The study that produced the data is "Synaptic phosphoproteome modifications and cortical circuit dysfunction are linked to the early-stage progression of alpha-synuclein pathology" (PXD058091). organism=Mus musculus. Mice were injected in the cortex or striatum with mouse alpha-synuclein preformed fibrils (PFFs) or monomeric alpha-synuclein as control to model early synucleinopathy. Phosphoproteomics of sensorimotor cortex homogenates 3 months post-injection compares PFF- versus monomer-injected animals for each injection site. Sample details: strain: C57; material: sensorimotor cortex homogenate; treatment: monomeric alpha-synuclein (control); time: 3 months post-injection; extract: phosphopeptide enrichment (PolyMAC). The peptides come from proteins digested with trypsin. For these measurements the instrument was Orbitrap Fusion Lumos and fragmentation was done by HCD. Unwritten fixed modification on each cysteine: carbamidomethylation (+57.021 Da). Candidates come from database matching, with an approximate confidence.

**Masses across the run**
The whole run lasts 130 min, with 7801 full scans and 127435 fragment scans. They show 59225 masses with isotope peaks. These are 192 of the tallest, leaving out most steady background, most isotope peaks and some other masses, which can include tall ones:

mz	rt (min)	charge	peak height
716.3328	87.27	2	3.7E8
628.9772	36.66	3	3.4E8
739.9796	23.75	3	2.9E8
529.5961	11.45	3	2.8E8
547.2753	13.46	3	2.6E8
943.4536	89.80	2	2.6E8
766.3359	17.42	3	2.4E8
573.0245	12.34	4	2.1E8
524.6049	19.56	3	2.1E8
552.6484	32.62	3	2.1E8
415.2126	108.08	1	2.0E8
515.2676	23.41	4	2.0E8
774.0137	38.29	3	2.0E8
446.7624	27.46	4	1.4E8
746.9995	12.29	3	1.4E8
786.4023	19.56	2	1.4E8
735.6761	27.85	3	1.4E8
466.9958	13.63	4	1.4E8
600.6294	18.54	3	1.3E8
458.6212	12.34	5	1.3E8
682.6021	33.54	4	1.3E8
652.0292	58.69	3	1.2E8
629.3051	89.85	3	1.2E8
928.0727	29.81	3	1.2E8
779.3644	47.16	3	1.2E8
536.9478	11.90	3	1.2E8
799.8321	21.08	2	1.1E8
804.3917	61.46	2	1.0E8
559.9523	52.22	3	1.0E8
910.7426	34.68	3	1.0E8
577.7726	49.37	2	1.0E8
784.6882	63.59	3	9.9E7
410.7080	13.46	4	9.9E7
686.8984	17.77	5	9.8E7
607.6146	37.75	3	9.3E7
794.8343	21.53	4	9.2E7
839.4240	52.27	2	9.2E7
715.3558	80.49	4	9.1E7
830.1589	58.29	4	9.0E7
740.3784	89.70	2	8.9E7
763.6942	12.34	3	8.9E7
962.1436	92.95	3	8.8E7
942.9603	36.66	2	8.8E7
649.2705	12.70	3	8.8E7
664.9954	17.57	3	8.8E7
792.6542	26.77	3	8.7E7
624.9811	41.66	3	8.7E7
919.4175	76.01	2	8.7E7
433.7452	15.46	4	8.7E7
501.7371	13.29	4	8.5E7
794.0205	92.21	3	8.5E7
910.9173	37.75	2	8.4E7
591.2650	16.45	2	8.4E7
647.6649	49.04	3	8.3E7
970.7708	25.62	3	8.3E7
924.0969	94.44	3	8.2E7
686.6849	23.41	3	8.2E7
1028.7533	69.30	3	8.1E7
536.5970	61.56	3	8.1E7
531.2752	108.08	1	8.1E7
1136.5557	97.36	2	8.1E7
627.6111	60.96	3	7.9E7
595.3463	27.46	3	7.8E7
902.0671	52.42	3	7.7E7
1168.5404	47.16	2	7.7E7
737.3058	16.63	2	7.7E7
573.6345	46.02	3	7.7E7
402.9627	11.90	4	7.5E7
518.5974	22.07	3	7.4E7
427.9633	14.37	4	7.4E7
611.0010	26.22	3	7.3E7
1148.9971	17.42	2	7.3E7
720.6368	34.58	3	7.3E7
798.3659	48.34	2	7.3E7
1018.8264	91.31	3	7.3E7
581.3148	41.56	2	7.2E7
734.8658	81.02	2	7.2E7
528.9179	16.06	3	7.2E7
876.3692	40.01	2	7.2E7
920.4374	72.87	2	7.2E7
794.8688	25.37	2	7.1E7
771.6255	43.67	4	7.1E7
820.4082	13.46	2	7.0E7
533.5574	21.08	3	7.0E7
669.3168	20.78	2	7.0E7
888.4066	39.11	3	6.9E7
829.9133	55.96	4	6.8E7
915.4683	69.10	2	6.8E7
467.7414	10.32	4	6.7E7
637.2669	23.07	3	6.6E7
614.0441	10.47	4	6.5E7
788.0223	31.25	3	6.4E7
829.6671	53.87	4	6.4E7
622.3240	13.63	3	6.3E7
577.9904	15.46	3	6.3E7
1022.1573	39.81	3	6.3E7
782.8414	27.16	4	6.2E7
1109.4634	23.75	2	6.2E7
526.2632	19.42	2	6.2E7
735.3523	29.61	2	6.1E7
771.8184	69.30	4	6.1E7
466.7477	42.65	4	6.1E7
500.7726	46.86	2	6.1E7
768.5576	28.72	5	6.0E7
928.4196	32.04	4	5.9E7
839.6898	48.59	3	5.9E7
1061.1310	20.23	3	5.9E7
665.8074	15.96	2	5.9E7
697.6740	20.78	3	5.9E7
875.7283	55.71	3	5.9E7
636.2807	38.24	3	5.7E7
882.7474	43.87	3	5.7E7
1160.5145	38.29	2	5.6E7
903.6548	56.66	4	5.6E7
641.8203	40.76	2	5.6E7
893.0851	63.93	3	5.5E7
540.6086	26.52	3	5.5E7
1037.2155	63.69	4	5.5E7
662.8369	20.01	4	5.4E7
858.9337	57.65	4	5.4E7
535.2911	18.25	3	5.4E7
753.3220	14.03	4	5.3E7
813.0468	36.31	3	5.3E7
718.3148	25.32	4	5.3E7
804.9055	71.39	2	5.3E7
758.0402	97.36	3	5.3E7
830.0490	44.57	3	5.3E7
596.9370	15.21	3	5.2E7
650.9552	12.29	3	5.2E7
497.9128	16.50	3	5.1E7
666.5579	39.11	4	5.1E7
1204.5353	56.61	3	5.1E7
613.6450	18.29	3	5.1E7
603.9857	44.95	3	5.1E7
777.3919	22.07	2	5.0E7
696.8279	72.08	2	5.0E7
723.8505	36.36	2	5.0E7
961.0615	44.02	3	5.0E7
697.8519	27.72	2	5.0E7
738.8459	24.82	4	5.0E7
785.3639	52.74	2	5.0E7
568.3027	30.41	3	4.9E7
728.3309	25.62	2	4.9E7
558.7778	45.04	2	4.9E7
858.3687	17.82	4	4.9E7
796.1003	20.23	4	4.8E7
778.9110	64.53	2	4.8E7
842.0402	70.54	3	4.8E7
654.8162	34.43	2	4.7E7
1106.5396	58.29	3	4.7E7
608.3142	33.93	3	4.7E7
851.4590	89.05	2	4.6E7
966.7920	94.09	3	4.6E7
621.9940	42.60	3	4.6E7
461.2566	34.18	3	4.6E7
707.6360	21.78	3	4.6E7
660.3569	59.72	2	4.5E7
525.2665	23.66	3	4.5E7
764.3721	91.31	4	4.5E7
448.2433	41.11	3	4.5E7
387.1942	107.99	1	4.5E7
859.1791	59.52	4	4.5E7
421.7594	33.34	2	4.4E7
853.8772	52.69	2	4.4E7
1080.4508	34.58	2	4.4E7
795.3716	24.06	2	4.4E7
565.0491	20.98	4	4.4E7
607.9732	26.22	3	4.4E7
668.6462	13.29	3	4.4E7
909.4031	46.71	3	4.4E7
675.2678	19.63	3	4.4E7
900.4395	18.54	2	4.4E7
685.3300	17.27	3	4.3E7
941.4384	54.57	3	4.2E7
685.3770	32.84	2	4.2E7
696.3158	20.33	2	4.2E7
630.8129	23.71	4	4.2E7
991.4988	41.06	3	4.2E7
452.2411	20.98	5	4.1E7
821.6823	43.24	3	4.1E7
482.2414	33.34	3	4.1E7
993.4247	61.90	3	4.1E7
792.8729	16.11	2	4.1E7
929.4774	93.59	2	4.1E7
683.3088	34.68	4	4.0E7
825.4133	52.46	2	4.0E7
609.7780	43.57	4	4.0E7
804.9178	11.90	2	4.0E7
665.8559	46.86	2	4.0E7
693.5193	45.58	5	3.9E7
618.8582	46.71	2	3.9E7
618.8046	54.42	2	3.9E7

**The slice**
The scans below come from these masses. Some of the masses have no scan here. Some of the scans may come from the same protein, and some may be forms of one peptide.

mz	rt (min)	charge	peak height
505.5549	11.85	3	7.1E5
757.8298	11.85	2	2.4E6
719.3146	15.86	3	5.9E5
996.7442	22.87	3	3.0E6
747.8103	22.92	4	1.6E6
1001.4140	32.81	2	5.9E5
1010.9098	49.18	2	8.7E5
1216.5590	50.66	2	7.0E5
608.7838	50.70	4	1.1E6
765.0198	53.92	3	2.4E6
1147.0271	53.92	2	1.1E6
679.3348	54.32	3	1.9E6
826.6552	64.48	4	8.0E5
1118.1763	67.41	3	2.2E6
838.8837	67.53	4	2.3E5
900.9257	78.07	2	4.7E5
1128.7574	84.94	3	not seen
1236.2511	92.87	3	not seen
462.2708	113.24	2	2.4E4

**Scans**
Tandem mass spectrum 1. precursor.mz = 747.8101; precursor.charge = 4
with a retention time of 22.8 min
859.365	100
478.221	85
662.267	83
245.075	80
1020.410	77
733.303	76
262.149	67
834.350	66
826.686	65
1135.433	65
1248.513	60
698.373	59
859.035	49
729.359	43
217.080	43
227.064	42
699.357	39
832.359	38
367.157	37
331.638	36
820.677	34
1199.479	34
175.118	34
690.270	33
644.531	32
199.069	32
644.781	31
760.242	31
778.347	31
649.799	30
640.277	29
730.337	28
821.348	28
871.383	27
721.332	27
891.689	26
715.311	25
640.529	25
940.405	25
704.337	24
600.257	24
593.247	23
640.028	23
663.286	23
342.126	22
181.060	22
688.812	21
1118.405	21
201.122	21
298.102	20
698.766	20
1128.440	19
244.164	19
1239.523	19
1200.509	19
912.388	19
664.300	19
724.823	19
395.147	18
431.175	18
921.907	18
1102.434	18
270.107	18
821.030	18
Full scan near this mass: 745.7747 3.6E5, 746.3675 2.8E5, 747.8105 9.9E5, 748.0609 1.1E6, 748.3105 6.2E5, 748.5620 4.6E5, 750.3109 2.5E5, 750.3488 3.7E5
Peak identities: 175.118 [y1], 217.080 [a2], 227.064 [b2-H2O], 245.075 [b2], 262.149 [y2], 298.102 [b3-H2O], 331.638 [y6-H3PO4^2], 342.126 [internal PED], 367.157 [y7-H3PO4^2], 478.221 [y4], 593.247 [y5], 662.267 [y6-H3PO4], 688.812 [y13-H3PO4^2], 733.303 [y7-H3PO4], 760.242 [y6], 832.359 [y16-H3PO4^2], 834.350 [y8-H3PO4], 940.405 [y18-H3PO4^2], 1020.410 [y10-H3PO4], 1135.433 [y11-H3PO4], 1239.523 [y23-H3PO4^2], 1248.513 [y12-H3PO4]
Leading candidate: EDAPPEDKESESEAKLDGETAS[Phospho]DSESR
Confidence in the match: 99%
Other possibilities: n/a
Source protein: Phosphatidate cytidylyltransferase 2 (Cds2, Q99L43)

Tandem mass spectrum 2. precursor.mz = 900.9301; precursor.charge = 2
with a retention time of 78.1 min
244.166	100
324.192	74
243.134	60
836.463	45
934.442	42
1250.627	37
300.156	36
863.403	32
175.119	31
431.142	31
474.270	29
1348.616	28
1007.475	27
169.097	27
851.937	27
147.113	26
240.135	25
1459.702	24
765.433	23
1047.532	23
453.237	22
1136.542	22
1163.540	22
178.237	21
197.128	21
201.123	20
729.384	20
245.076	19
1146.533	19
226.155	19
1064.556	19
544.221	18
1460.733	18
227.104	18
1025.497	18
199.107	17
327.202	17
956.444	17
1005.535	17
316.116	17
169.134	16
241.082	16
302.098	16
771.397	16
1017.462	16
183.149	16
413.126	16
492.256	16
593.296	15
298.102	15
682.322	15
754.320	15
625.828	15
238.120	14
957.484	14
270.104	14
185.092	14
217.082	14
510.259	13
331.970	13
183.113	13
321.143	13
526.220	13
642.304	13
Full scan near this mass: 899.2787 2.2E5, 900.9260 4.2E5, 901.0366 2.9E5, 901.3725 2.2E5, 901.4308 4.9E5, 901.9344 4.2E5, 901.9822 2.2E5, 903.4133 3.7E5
Peak identities: 147.113 [y1], 183.113 [a2], 217.082 [internal ED-CO], 226.155 [y2-H2O], 243.134 [internal LE], 244.166 [y2], 245.076 [internal ED], 298.102 [internal EGE-H2O], 300.156 [internal LEG], 302.098 [internal GED], 316.116 [internal EGE], 324.192 [b3], 327.202 [y3-H3PO4], 431.142 [internal EGED], 453.237 [b4], 474.270 [y4-H3PO4], 510.259 [b5], 625.828 [y11-H3PO4^2], 682.322 [y5-H2O], 754.320 [b7], 765.433 [y6-H3PO4], 836.463 [y7-H3PO4], 851.937 [prec-H3PO4^2], 863.403 [y6], 934.442 [y7], 1047.532 [y8], 1250.627 [y11-H3PO4], 1348.616 [y11], 1459.702 [b13-H3PO4]
Leading candidate: [Gln->pyro-Glu]-QVLEGEDIAYKFT[Phospho]PK
Confidence in the match: 99%
Other possibilities: n/a
Source protein: Lamin-B2 (Lmnb2, P21619)

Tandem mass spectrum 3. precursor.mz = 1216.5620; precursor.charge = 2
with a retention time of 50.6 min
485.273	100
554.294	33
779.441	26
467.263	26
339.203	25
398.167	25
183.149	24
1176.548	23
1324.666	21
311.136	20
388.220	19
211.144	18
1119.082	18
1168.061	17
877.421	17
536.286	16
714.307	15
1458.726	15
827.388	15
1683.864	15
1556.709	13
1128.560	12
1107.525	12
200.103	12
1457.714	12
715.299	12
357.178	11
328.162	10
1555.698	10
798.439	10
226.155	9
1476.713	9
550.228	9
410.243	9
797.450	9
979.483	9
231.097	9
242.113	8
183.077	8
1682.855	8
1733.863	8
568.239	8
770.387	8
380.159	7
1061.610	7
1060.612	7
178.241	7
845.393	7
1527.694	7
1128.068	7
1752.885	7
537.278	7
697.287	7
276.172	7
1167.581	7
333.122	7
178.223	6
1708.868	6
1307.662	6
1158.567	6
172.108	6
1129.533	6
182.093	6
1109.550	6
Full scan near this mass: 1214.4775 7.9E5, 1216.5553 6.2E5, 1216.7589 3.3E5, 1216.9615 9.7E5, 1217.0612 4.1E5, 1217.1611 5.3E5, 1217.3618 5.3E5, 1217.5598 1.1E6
Peak identities: 242.113 [internal PGS], 333.122 [b3], 388.220 [y4], 467.263 [y5-H2O], 485.273 [y5], 554.294 [y6-H3PO4], 779.441 [y8-H3PO4], 877.421 [y8], 1060.612 [y11-H3PO4], 1061.610 [y11-H3PO4 isotope], 1107.525 [b10], 1167.581 [prec-H3PO4^2], 1176.548 [b11-H3PO4], 1457.714 [b14-H3PO4], 1458.726 [b14-H3PO4 isotope], 1555.698 [b14], 1556.709 [b14 isotope], 1682.855 [b16-H3PO4], 1683.864 [b16-H3PO4 isotope]
Leading candidate: ACTLELGPHQS[Phospho]PALPKS[Phospho]PPGSK
Confidence in the match: 90%
Other possibilities: n/a
Source protein: FERM, ARHGEF and pleckstrin domain-containing protein 1 (Farp1, F8VPU2)

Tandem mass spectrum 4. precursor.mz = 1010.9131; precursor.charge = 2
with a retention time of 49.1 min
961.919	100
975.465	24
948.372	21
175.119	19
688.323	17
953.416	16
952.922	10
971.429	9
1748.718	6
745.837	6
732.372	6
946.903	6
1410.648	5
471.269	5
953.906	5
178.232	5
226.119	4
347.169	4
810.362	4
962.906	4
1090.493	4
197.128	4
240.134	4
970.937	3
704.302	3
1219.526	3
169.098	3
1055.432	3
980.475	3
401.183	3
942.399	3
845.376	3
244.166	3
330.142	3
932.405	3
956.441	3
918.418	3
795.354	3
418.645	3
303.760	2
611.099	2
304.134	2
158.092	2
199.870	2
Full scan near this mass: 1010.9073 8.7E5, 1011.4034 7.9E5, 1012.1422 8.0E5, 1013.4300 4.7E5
Peak identities: 158.092 [y1-NH3], 175.119 [y1], 304.134 [b3-H3PO4], 330.142 [y3-NH3], 347.169 [y3], 688.323 [y12^2], 704.302 [b6-H3PO4], 732.372 [y7], 745.837 [y13^2], 810.362 [y14^2], 918.418 [y16-H3PO4^2], 948.372 [b8-H3PO4], 961.919 [prec-H3PO4^2], 975.465 [y9], 1090.493 [y10], 1219.526 [y11], 1748.718 [b16-H3PO4]
Leading candidate: SFS[Phospho]EDREDGWGQSLGDR
Confidence in the match: 65%
Other possibilities: S[Phospho]FSEDREDGWGQSLGDR (25%)
Localization is not certain.
Source protein: Microtubule-associated serine/threonine-protein kinase 3 (Mast3, Q3U214)

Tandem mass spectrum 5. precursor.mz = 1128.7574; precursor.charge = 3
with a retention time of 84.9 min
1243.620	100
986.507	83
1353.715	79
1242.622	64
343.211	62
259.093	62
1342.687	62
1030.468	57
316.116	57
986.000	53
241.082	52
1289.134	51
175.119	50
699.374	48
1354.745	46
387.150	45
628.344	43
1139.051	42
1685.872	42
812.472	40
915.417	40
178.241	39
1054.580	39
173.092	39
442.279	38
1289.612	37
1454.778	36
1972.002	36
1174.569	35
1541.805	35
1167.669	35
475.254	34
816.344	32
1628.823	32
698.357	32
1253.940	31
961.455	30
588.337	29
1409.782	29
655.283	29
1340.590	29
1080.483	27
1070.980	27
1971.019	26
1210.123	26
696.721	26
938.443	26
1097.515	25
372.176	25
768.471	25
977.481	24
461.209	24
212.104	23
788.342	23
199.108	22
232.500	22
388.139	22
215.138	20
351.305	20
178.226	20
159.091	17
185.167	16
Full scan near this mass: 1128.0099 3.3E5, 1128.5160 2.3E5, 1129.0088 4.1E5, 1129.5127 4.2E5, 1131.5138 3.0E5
Peak identities: none made
Leading candidate: none found

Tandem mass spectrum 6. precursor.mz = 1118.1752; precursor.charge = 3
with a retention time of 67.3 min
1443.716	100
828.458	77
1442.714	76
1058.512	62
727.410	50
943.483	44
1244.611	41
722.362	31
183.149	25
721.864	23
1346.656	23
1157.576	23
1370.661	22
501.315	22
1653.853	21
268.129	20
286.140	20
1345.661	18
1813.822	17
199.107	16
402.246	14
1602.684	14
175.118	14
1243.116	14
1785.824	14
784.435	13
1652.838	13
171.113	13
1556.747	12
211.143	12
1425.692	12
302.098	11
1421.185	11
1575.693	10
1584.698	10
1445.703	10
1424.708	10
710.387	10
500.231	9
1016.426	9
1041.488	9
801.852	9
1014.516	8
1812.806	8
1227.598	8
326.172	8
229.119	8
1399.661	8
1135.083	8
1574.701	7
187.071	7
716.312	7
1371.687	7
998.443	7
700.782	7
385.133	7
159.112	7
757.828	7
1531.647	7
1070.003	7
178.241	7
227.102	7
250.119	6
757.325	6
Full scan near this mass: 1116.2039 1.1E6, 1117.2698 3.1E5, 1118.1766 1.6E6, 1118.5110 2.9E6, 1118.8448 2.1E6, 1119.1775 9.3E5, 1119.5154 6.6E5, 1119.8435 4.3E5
Peak identities: 171.113 [internal PT-CO], 175.118 [y1], 183.149 [internal PL-CO], 187.071 [internal GE], 199.107 [internal PT], 211.143 [internal PL], 227.102 [internal PE], 229.119 [b2], 268.129 [b3-H2O], 286.140 [b3], 302.098 [internal DGE], 326.172 [internal PEV], 402.246 [y3], 501.315 [y4], 710.387 [y6-NH3], 721.864 [y13^2], 722.362 [y13^2 isotope], 727.410 [y6], 801.852 [b16-H3PO4^2], 828.458 [y7], 943.483 [y8], 1041.488 [y9-NH3], 1058.512 [y9], 1157.576 [y10], 1244.611 [y11], 1345.661 [y12], 1346.656 [y12 isotope], 1424.708 [y13-H2O], 1425.692 [y13-NH3], 1442.714 [y13], 1443.716 [y13 isotope], 1531.647 [b15-H3PO4], 1602.684 [b16-H3PO4], 1652.838 [y15], 1653.853 [y15 isotope]
Leading candidate: LDGETAS[Phospho]DSESRAETAPLPTSVDDTPEVLNR
Confidence in the match: 35%
Other possibilities: LDGETASDS[Phospho]ESRAETAPLPTSVDDTPEVLNR (20%); LDGET[Phospho]ASDSESRAETAPLPTSVDDTPEVLNR (20%); LDGETASDSES[Phospho]RAETAPLPTSVDDTPEVLNR (20%)
Localization is not certain.
Source protein: Phosphatidate cytidylyltransferase 2 (Cds2, Q99L43)

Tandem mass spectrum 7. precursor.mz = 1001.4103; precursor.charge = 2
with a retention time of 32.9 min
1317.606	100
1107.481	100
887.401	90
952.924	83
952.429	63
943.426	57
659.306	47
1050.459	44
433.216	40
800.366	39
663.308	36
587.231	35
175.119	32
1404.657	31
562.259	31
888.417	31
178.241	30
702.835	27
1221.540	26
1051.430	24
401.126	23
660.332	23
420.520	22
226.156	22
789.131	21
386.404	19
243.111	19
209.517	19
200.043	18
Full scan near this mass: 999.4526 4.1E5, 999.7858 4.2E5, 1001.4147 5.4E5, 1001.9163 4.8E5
Peak identities: 175.119 [y1], 433.216 [y4], 562.259 [y5], 587.231 [b6-H3PO4], 659.306 [y12^2], 663.308 [y6], 702.835 [y13^2], 800.366 [y7], 887.401 [y8], 952.429 [prec-H3PO4^2], 952.924 [prec-H3PO4^2 isotope], 1050.459 [y9], 1107.481 [y10], 1317.606 [y12], 1404.657 [y13]
Leading candidate: S[Phospho]VSEDSPLGYSHTEGNSR
Confidence in the match: 40%
Other possibilities: SVS[Phospho]EDSPLGYSHTEGNSR (40%)
Localization is not certain.
Source protein: Probable ubiquitin carboxyl-terminal hydrolase MINDY-4 (Mindy4, Q3UQI9)

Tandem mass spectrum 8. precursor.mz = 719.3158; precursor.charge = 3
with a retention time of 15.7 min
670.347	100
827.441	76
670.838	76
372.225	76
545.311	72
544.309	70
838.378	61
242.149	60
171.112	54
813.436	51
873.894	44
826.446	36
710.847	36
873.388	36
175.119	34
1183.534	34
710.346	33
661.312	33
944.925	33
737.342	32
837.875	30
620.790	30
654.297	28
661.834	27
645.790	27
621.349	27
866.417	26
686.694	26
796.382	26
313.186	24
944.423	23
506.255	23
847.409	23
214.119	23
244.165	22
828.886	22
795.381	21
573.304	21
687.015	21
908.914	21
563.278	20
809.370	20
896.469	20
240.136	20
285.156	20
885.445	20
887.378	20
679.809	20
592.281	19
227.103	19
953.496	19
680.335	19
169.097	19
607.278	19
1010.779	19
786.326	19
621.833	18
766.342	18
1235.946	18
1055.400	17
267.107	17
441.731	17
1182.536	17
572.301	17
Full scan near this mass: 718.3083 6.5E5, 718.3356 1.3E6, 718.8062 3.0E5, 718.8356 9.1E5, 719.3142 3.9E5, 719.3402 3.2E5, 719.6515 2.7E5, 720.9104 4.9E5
Peak identities: 171.112 [b2], 175.119 [y1], 214.119 [internal AAA], 242.149 [b3], 285.156 [internal AAAA], 313.186 [b4], 645.790 [y11-NH3^2], 654.297 [y11^2], 737.342 [y13-H3PO4^2], 786.326 [y13^2], 809.370 [y15-H3PO4^2], 837.875 [y16-H3PO4^2], 866.417 [y7], 873.388 [y17-H3PO4^2], 873.894 [y17-H3PO4^2 isotope], 908.914 [y18-H3PO4^2], 944.423 [y19-H3PO4^2], 944.925 [y19-H3PO4^2 isotope]
Leading candidate: VAAAAGSGPS[Phospho]PPCSPGHDRER
Confidence in the match: 85%
Other possibilities: n/a
Source protein: Phosphatidylinositol 4-kinase type 2-alpha (Pi4k2a, Q2TBE6)

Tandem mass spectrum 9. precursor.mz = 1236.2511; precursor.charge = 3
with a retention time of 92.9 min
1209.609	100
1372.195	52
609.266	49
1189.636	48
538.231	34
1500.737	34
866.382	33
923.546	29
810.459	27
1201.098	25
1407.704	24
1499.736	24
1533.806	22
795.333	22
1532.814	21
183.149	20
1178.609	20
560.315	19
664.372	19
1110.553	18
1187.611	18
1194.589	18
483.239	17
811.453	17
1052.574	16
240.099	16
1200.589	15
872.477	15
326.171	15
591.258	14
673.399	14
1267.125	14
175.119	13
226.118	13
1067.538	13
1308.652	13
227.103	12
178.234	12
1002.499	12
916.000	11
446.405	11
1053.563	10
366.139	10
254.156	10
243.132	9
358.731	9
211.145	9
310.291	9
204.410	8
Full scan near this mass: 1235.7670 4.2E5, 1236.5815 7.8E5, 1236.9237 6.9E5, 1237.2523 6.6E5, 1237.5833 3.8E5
Peak identities: 175.119 [y1], 183.149 [internal PL-CO], 211.145 [internal PL], 226.118 [internal PGA], 240.099 [b2-H2O], 243.132 [internal EL], 326.171 [internal PLD], 538.231 [b6-H3PO4], 560.315 [y5], 609.266 [b7-H3PO4], 673.399 [y6], 795.333 [b8-H3PO4], 810.459 [y7], 866.382 [b9-H3PO4], 872.477 [y15^2], 916.000 [y16^2], 923.546 [y8], 1052.574 [y9], 1110.553 [y21^2], 1189.636 [y10], 1200.589 [y23-H2O^2], 1201.098 [y23-NH3^2], 1209.609 [y23^2], 1267.125 [y24^2], 1372.195 [y26^2], 1407.704 [y27^2], 1500.737 [y28^2], 1532.814 [y13], 1533.806 [y13 isotope]
Leading candidate: [Acetyl]-SQGS[Phospho]PGAWAPLDPTSGSSASPNPFVHELHLSGLQR
Confidence in the match: 80%
Other possibilities: [Acetyl]-S[Phospho]QGSPGAWAPLDPTSGSSASPNPFVHELHLSGLQR (15%)
Localization is not certain.
Source protein: Lysophospholipid acyltransferase LPCAT4 (Lpcat4, Q6NVG1)

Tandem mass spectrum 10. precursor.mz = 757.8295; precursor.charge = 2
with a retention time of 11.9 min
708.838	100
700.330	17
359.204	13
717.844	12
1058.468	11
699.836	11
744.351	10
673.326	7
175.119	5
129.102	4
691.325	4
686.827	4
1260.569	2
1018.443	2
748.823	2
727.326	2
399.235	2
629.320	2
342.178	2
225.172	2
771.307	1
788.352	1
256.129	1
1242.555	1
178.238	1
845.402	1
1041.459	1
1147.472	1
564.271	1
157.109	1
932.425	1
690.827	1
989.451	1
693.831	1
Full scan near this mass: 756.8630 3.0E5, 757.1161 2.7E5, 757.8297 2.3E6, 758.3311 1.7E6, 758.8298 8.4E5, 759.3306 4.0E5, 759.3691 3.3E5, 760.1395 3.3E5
Peak identities: 157.109 [y1-H2O], 175.119 [y1], 342.178 [y3-NH3], 359.204 [y3], 399.235 [b3], 629.320 [b5], 673.326 [y7-H3PO4], 708.838 [prec-H3PO4^2], 727.326 [b6-NH3], 744.351 [b6], 748.823 [prec-H2O^2], 771.307 [y7], 788.352 [y8-H3PO4], 845.402 [b7], 932.425 [b8], 989.451 [b9], 1018.443 [y10-H3PO4], 1058.468 [b10-H3PO4], 1147.472 [y11-H3PO4], 1242.555 [b12-H3PO4], 1260.569 [y12-H3PO4]
Leading candidate: RLETEDTSGS[Phospho]PSR
Confidence in the match: 99%
Other possibilities: n/a
Source protein: Lamin-B2 (Lmnb2, P21619)

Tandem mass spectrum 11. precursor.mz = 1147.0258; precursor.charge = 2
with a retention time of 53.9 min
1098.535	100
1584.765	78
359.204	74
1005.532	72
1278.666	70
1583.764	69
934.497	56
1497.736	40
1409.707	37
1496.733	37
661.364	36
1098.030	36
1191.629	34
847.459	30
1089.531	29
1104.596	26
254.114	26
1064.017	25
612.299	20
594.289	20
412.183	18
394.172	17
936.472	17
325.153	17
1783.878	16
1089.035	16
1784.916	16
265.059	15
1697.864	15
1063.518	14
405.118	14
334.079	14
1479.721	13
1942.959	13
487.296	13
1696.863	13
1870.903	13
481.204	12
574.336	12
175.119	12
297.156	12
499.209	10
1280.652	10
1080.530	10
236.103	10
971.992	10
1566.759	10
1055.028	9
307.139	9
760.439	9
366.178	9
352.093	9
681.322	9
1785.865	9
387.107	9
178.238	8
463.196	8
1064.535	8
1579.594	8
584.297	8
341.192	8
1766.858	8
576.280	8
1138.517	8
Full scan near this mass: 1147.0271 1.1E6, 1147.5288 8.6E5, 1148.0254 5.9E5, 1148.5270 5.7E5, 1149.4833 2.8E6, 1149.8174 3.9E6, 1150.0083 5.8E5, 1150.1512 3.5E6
Peak identities: 175.119 [y1], 254.114 [b3-H3PO4], 265.059 [b2], 325.153 [b4-H3PO4], 334.079 [b3-H2O], 341.192 [y3-H2O], 352.093 [b3], 359.204 [y3], 405.118 [b4-H2O], 412.183 [b5-H3PO4], 487.296 [y4], 499.209 [b6-H3PO4], 574.336 [y5], 612.299 [b7-H3PO4], 661.364 [y6], 760.439 [y7], 847.459 [y8], 934.497 [y9], 1005.532 [y10], 1055.028 [y22-NH3^2], 1063.518 [y22^2], 1064.017 [y22^2 isotope], 1098.030 [prec-H3PO4^2], 1104.596 [y11], 1138.517 [prec-NH3^2], 1191.629 [y12], 1278.666 [y13], 1409.707 [y14], 1479.721 [y15-NH3], 1496.733 [y15], 1497.736 [y15 isotope], 1566.759 [y16-NH3], 1583.764 [y16], 1584.765 [y16 isotope], 1696.863 [y17], 1697.864 [y17 isotope], 1766.858 [y18-NH3], 1783.878 [y18], 1870.903 [y19]
Leading candidate: S[Phospho]PSASSLSSMSSVASSVSSKPSR
Confidence in the match: 95%
Other possibilities: n/a
Source protein: CAP-Gly domain-containing linker protein 1 (Clip1, Q922J3)

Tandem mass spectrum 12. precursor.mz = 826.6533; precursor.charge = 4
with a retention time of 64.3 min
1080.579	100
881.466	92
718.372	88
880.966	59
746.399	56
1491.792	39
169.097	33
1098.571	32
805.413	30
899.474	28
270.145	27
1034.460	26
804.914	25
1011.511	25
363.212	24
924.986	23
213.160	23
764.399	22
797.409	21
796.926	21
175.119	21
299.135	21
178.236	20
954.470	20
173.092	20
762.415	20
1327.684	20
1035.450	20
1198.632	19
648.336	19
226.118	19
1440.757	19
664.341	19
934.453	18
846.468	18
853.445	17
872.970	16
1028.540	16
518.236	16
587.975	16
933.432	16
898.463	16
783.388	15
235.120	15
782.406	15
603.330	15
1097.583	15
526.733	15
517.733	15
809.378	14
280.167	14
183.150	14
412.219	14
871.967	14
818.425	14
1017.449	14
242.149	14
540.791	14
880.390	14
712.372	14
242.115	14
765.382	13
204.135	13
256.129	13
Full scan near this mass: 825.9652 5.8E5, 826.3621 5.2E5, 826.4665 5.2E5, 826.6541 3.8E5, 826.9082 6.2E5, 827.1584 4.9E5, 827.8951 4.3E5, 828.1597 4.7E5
Peak identities: 173.092 [b2], 242.115 [b3-H3PO4], 256.129 [internal SPA], 270.145 [internal PAT], 299.135 [internal PSN], 363.212 [internal PHK], 412.219 [internal PSNI], 540.791 [y10^2], 718.372 [y7], 746.399 [y14^2], 782.406 [b9-H3PO4], 796.926 [y15^2], 846.468 [y8], 853.445 [b10-H3PO4], 871.967 [y17-H2O^2], 880.390 [b9], 880.966 [y17^2], 881.466 [y17^2 isotope], 1011.511 [y20^2], 1034.460 [b11-H2O], 1080.579 [y10], 1491.792 [y14]
Leading candidate: TAS[Phospho]PLSTAAATMVSSSPATPSNIPHKPSQSTAK
Confidence in the match: 70%
Other possibilities: TASPLS[Phospho]TAAATMVSSSPATPSNIPHKPSQSTAK (10%); TASPLST[Phospho]AAATMVSSSPATPSNIPHKPSQSTAK (5%)
Localization is not certain.
Source protein: CAP-Gly domain-containing linker protein 1 (Clip1, Q922J3)

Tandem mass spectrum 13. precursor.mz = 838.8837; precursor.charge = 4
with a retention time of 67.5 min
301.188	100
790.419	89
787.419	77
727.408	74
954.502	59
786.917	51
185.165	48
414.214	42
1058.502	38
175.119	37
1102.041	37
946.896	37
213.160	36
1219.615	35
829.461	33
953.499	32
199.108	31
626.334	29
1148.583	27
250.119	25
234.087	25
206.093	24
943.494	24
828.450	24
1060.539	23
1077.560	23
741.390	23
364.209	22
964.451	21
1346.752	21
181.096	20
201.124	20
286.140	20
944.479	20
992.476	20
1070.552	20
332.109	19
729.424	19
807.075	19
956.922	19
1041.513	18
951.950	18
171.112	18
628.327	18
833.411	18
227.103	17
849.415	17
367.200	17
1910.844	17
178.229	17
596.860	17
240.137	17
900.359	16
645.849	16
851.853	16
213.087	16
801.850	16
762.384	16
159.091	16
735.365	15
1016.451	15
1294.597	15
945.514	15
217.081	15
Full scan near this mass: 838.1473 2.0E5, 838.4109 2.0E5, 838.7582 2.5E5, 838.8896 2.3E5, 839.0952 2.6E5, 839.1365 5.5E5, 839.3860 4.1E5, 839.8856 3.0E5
Peak identities: 175.119 [y1], 201.124 [a2], 286.140 [b3], 364.209 [y6^2], 727.408 [y6], 801.850 [b16-H3PO4^2], 828.450 [y7], 943.494 [y8], 946.896 [b18-H2O^2], 1058.502 [y9]
Leading candidate: LDGETAS[Phospho]DSESRAETAPLPTSVDDTPEVLNR
Confidence in the match: 15%
Other possibilities: LDGETASDS[Phospho]ESRAETAPLPTSVDDTPEVLNR (10%); LDGET[Phospho]ASDSESRAETAPLPTSVDDTPEVLNR (10%); LDGETASDSES[Phospho]RAETAPLPTSVDDTPEVLNR (10%)
Localization is not certain.
Source protein: Phosphatidate cytidylyltransferase 2 (Cds2, Q99L43), if the peptide is right

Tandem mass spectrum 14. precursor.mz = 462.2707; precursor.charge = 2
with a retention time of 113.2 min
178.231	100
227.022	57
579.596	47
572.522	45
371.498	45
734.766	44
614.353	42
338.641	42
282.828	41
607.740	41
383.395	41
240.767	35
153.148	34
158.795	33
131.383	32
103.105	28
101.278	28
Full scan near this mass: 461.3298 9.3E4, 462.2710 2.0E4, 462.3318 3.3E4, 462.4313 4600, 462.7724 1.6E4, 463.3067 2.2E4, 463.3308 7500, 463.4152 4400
Peak identities: 614.353 [b5]
Leading candidate: TVEKRYK
Confidence in the match: 60%
Other possibilities: n/a
Source protein: Zinc finger protein 354B (Znf354b, Q9QXT9), if the peptide is right

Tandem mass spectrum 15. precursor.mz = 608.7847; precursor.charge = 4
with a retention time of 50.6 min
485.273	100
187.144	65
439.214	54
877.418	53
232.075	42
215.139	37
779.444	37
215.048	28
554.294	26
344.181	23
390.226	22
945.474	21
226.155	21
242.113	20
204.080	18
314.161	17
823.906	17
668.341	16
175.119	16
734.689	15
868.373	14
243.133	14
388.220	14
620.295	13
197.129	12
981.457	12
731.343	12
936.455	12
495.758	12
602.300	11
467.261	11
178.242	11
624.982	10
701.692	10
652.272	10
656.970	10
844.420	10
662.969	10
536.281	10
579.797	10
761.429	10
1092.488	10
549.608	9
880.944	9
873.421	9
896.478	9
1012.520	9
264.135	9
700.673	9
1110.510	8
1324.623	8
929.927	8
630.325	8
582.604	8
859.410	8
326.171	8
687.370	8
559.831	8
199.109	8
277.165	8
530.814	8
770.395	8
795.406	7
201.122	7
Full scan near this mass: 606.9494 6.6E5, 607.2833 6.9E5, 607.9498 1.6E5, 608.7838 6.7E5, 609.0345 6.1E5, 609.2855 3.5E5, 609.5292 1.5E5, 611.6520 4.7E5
Same neutral mass as scan 3, in a different charge state and at about the same time. Shared peaks include that scan's y4, y5 and y8.
Peak identities: 187.144 [internal TL-CO], 197.129 [internal TL-H2O], 204.080 [a2], 215.139 [internal TL], 226.155 [internal PK], 232.075 [b2], 242.113 [internal PGS], 243.133 [internal LE], 326.171 [internal TLE-H2O], 344.181 [internal TLE], 388.220 [y4], 390.226 [y8-H3PO4^2], 439.214 [y8^2], 467.261 [y5-H2O], 485.273 [y5], 495.758 [y9^2], 530.814 [y11-H3PO4^2], 554.294 [y6-H3PO4], 579.797 [y11^2], 652.272 [y6], 662.969 [y18^3], 700.673 [y19^3], 779.444 [y8-H3PO4], 795.406 [y15-H3PO4^2], 823.906 [y16-H3PO4^2], 859.410 [y8-H2O], 877.418 [y8]
Leading candidate: ACTLELGPHQS[Phospho]PALPKS[Phospho]PPGSK
Confidence in the match: 99%
Other possibilities: n/a
Source protein: FERM, ARHGEF and pleckstrin domain-containing protein 1 (Farp1, F8VPU2)

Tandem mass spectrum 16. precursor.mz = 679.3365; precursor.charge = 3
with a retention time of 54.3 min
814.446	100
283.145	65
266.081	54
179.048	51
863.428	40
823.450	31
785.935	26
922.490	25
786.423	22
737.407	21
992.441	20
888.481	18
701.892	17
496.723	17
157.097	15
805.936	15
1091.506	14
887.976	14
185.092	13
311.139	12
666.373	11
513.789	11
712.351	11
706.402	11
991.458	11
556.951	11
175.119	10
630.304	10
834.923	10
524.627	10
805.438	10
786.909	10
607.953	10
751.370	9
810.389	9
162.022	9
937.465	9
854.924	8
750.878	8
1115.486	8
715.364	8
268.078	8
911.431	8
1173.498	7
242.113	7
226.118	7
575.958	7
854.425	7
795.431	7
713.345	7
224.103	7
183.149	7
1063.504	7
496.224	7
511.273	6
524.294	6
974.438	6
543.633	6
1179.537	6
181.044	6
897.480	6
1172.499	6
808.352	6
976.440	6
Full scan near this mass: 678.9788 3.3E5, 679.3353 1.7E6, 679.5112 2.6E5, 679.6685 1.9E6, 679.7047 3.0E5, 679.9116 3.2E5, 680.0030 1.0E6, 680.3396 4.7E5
Peak identities: 175.119 [y1], 226.118 [internal GPA], 283.145 [a2], 311.139 [b2], 511.273 [y4], 556.951 [y15^3], 575.958 [y16^3], 666.373 [y12-H3PO4^2], 701.892 [y13-H3PO4^2], 712.351 [y6], 715.364 [y12^2], 737.407 [y14-H3PO4^2], 750.878 [y13^2], 785.935 [y15-H3PO4^2], 814.446 [y16-H3PO4^2], 834.923 [y15^2], 854.425 [y16-H2O^2], 854.924 [y16-NH3^2], 863.428 [y16^2], 887.976 [y17-H3PO4^2], 888.481 [y17-H3PO4^2 isotope], 922.490 [y8]
Leading candidate: YFGPAAALRS[Phospho]PLSNHAQR
Confidence in the match: 99%
Other possibilities: n/a
Source protein: Mitogen-activated protein kinase kinase kinase 13 (Map3k13, Q1HKZ5)

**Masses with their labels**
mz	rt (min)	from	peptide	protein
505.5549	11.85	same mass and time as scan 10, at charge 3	RLETEDTSGS[Phospho]PSR	Lmnb2
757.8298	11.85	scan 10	RLETEDTSGS[Phospho]PSR	Lmnb2
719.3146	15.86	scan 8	VAAAAGSGPS[Phospho]PPCSPGHDRER	Pi4k2a
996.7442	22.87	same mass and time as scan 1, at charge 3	EDAPPEDKESESEAKLDGETAS[Phospho]DSESR	Cds2
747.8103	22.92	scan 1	EDAPPEDKESESEAKLDGETAS[Phospho]DSESR	Cds2
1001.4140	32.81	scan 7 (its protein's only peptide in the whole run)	S[Phospho]VSEDSPLGYSHTEGNSR (site uncertain)	Mindy4 (rests on one peptide)
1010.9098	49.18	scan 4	SFS[Phospho]EDREDGWGQSLGDR (site uncertain)	Mast3
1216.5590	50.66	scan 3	ACTLELGPHQS[Phospho]PALPKS[Phospho]PPGSK	Farp1
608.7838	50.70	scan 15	ACTLELGPHQS[Phospho]PALPKS[Phospho]PPGSK	Farp1
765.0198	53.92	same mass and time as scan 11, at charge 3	S[Phospho]PSASSLSSMSSVASSVSSKPSR	Clip1
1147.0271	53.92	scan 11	S[Phospho]PSASSLSSMSSVASSVSSKPSR	Clip1
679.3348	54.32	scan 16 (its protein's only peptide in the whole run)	YFGPAAALRS[Phospho]PLSNHAQR	Map3k13 (rests on one peptide)
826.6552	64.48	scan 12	TAS[Phospho]PLSTAAATMVSSSPATPSNIPHKPSQSTAK (site uncertain)	Clip1
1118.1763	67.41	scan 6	LDGETAS[Phospho]DSESRAETAPLPTSVDDTPEVLNR (site uncertain)	Cds2
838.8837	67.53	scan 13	LDGETAS[Phospho]DSESRAETAPLPTSVDDTPEVLNR (only a guess)	Cds2, if the peptide is right
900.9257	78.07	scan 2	[Gln->pyro-Glu]-QVLEGEDIAYKFT[Phospho]PK	Lmnb2
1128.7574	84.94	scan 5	no label	-
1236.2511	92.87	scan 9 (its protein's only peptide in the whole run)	[Acetyl]-SQGS[Phospho]PGAWAPLDPTSGSSASPNPFVHELHLSGLQR (site uncertain)	Lpcat4 (rests on one peptide)
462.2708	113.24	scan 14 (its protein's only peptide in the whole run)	TVEKRYK (uncertain)	Znf354b, if the peptide is right (rests on one peptide)

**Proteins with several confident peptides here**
- Scans 1 and 6: 2 peptides of Phosphatidate cytidylyltransferase 2 (Cds2, Q99L43). These scans cover residues 11-56 of its 444 residues. Scan 13 may belong here too.
- Scans 2 and 10: 2 peptides of Lamin-B2 (Lmnb2, P21619). These scans cover residues 418-430 and 482-496 of its 596 residues.
- Scans 11 and 12: 2 peptides of CAP-Gly domain-containing linker protein 1 (Clip1, Q922J3). These scans cover residues 144-176 and 309-331 of its 1391 residues.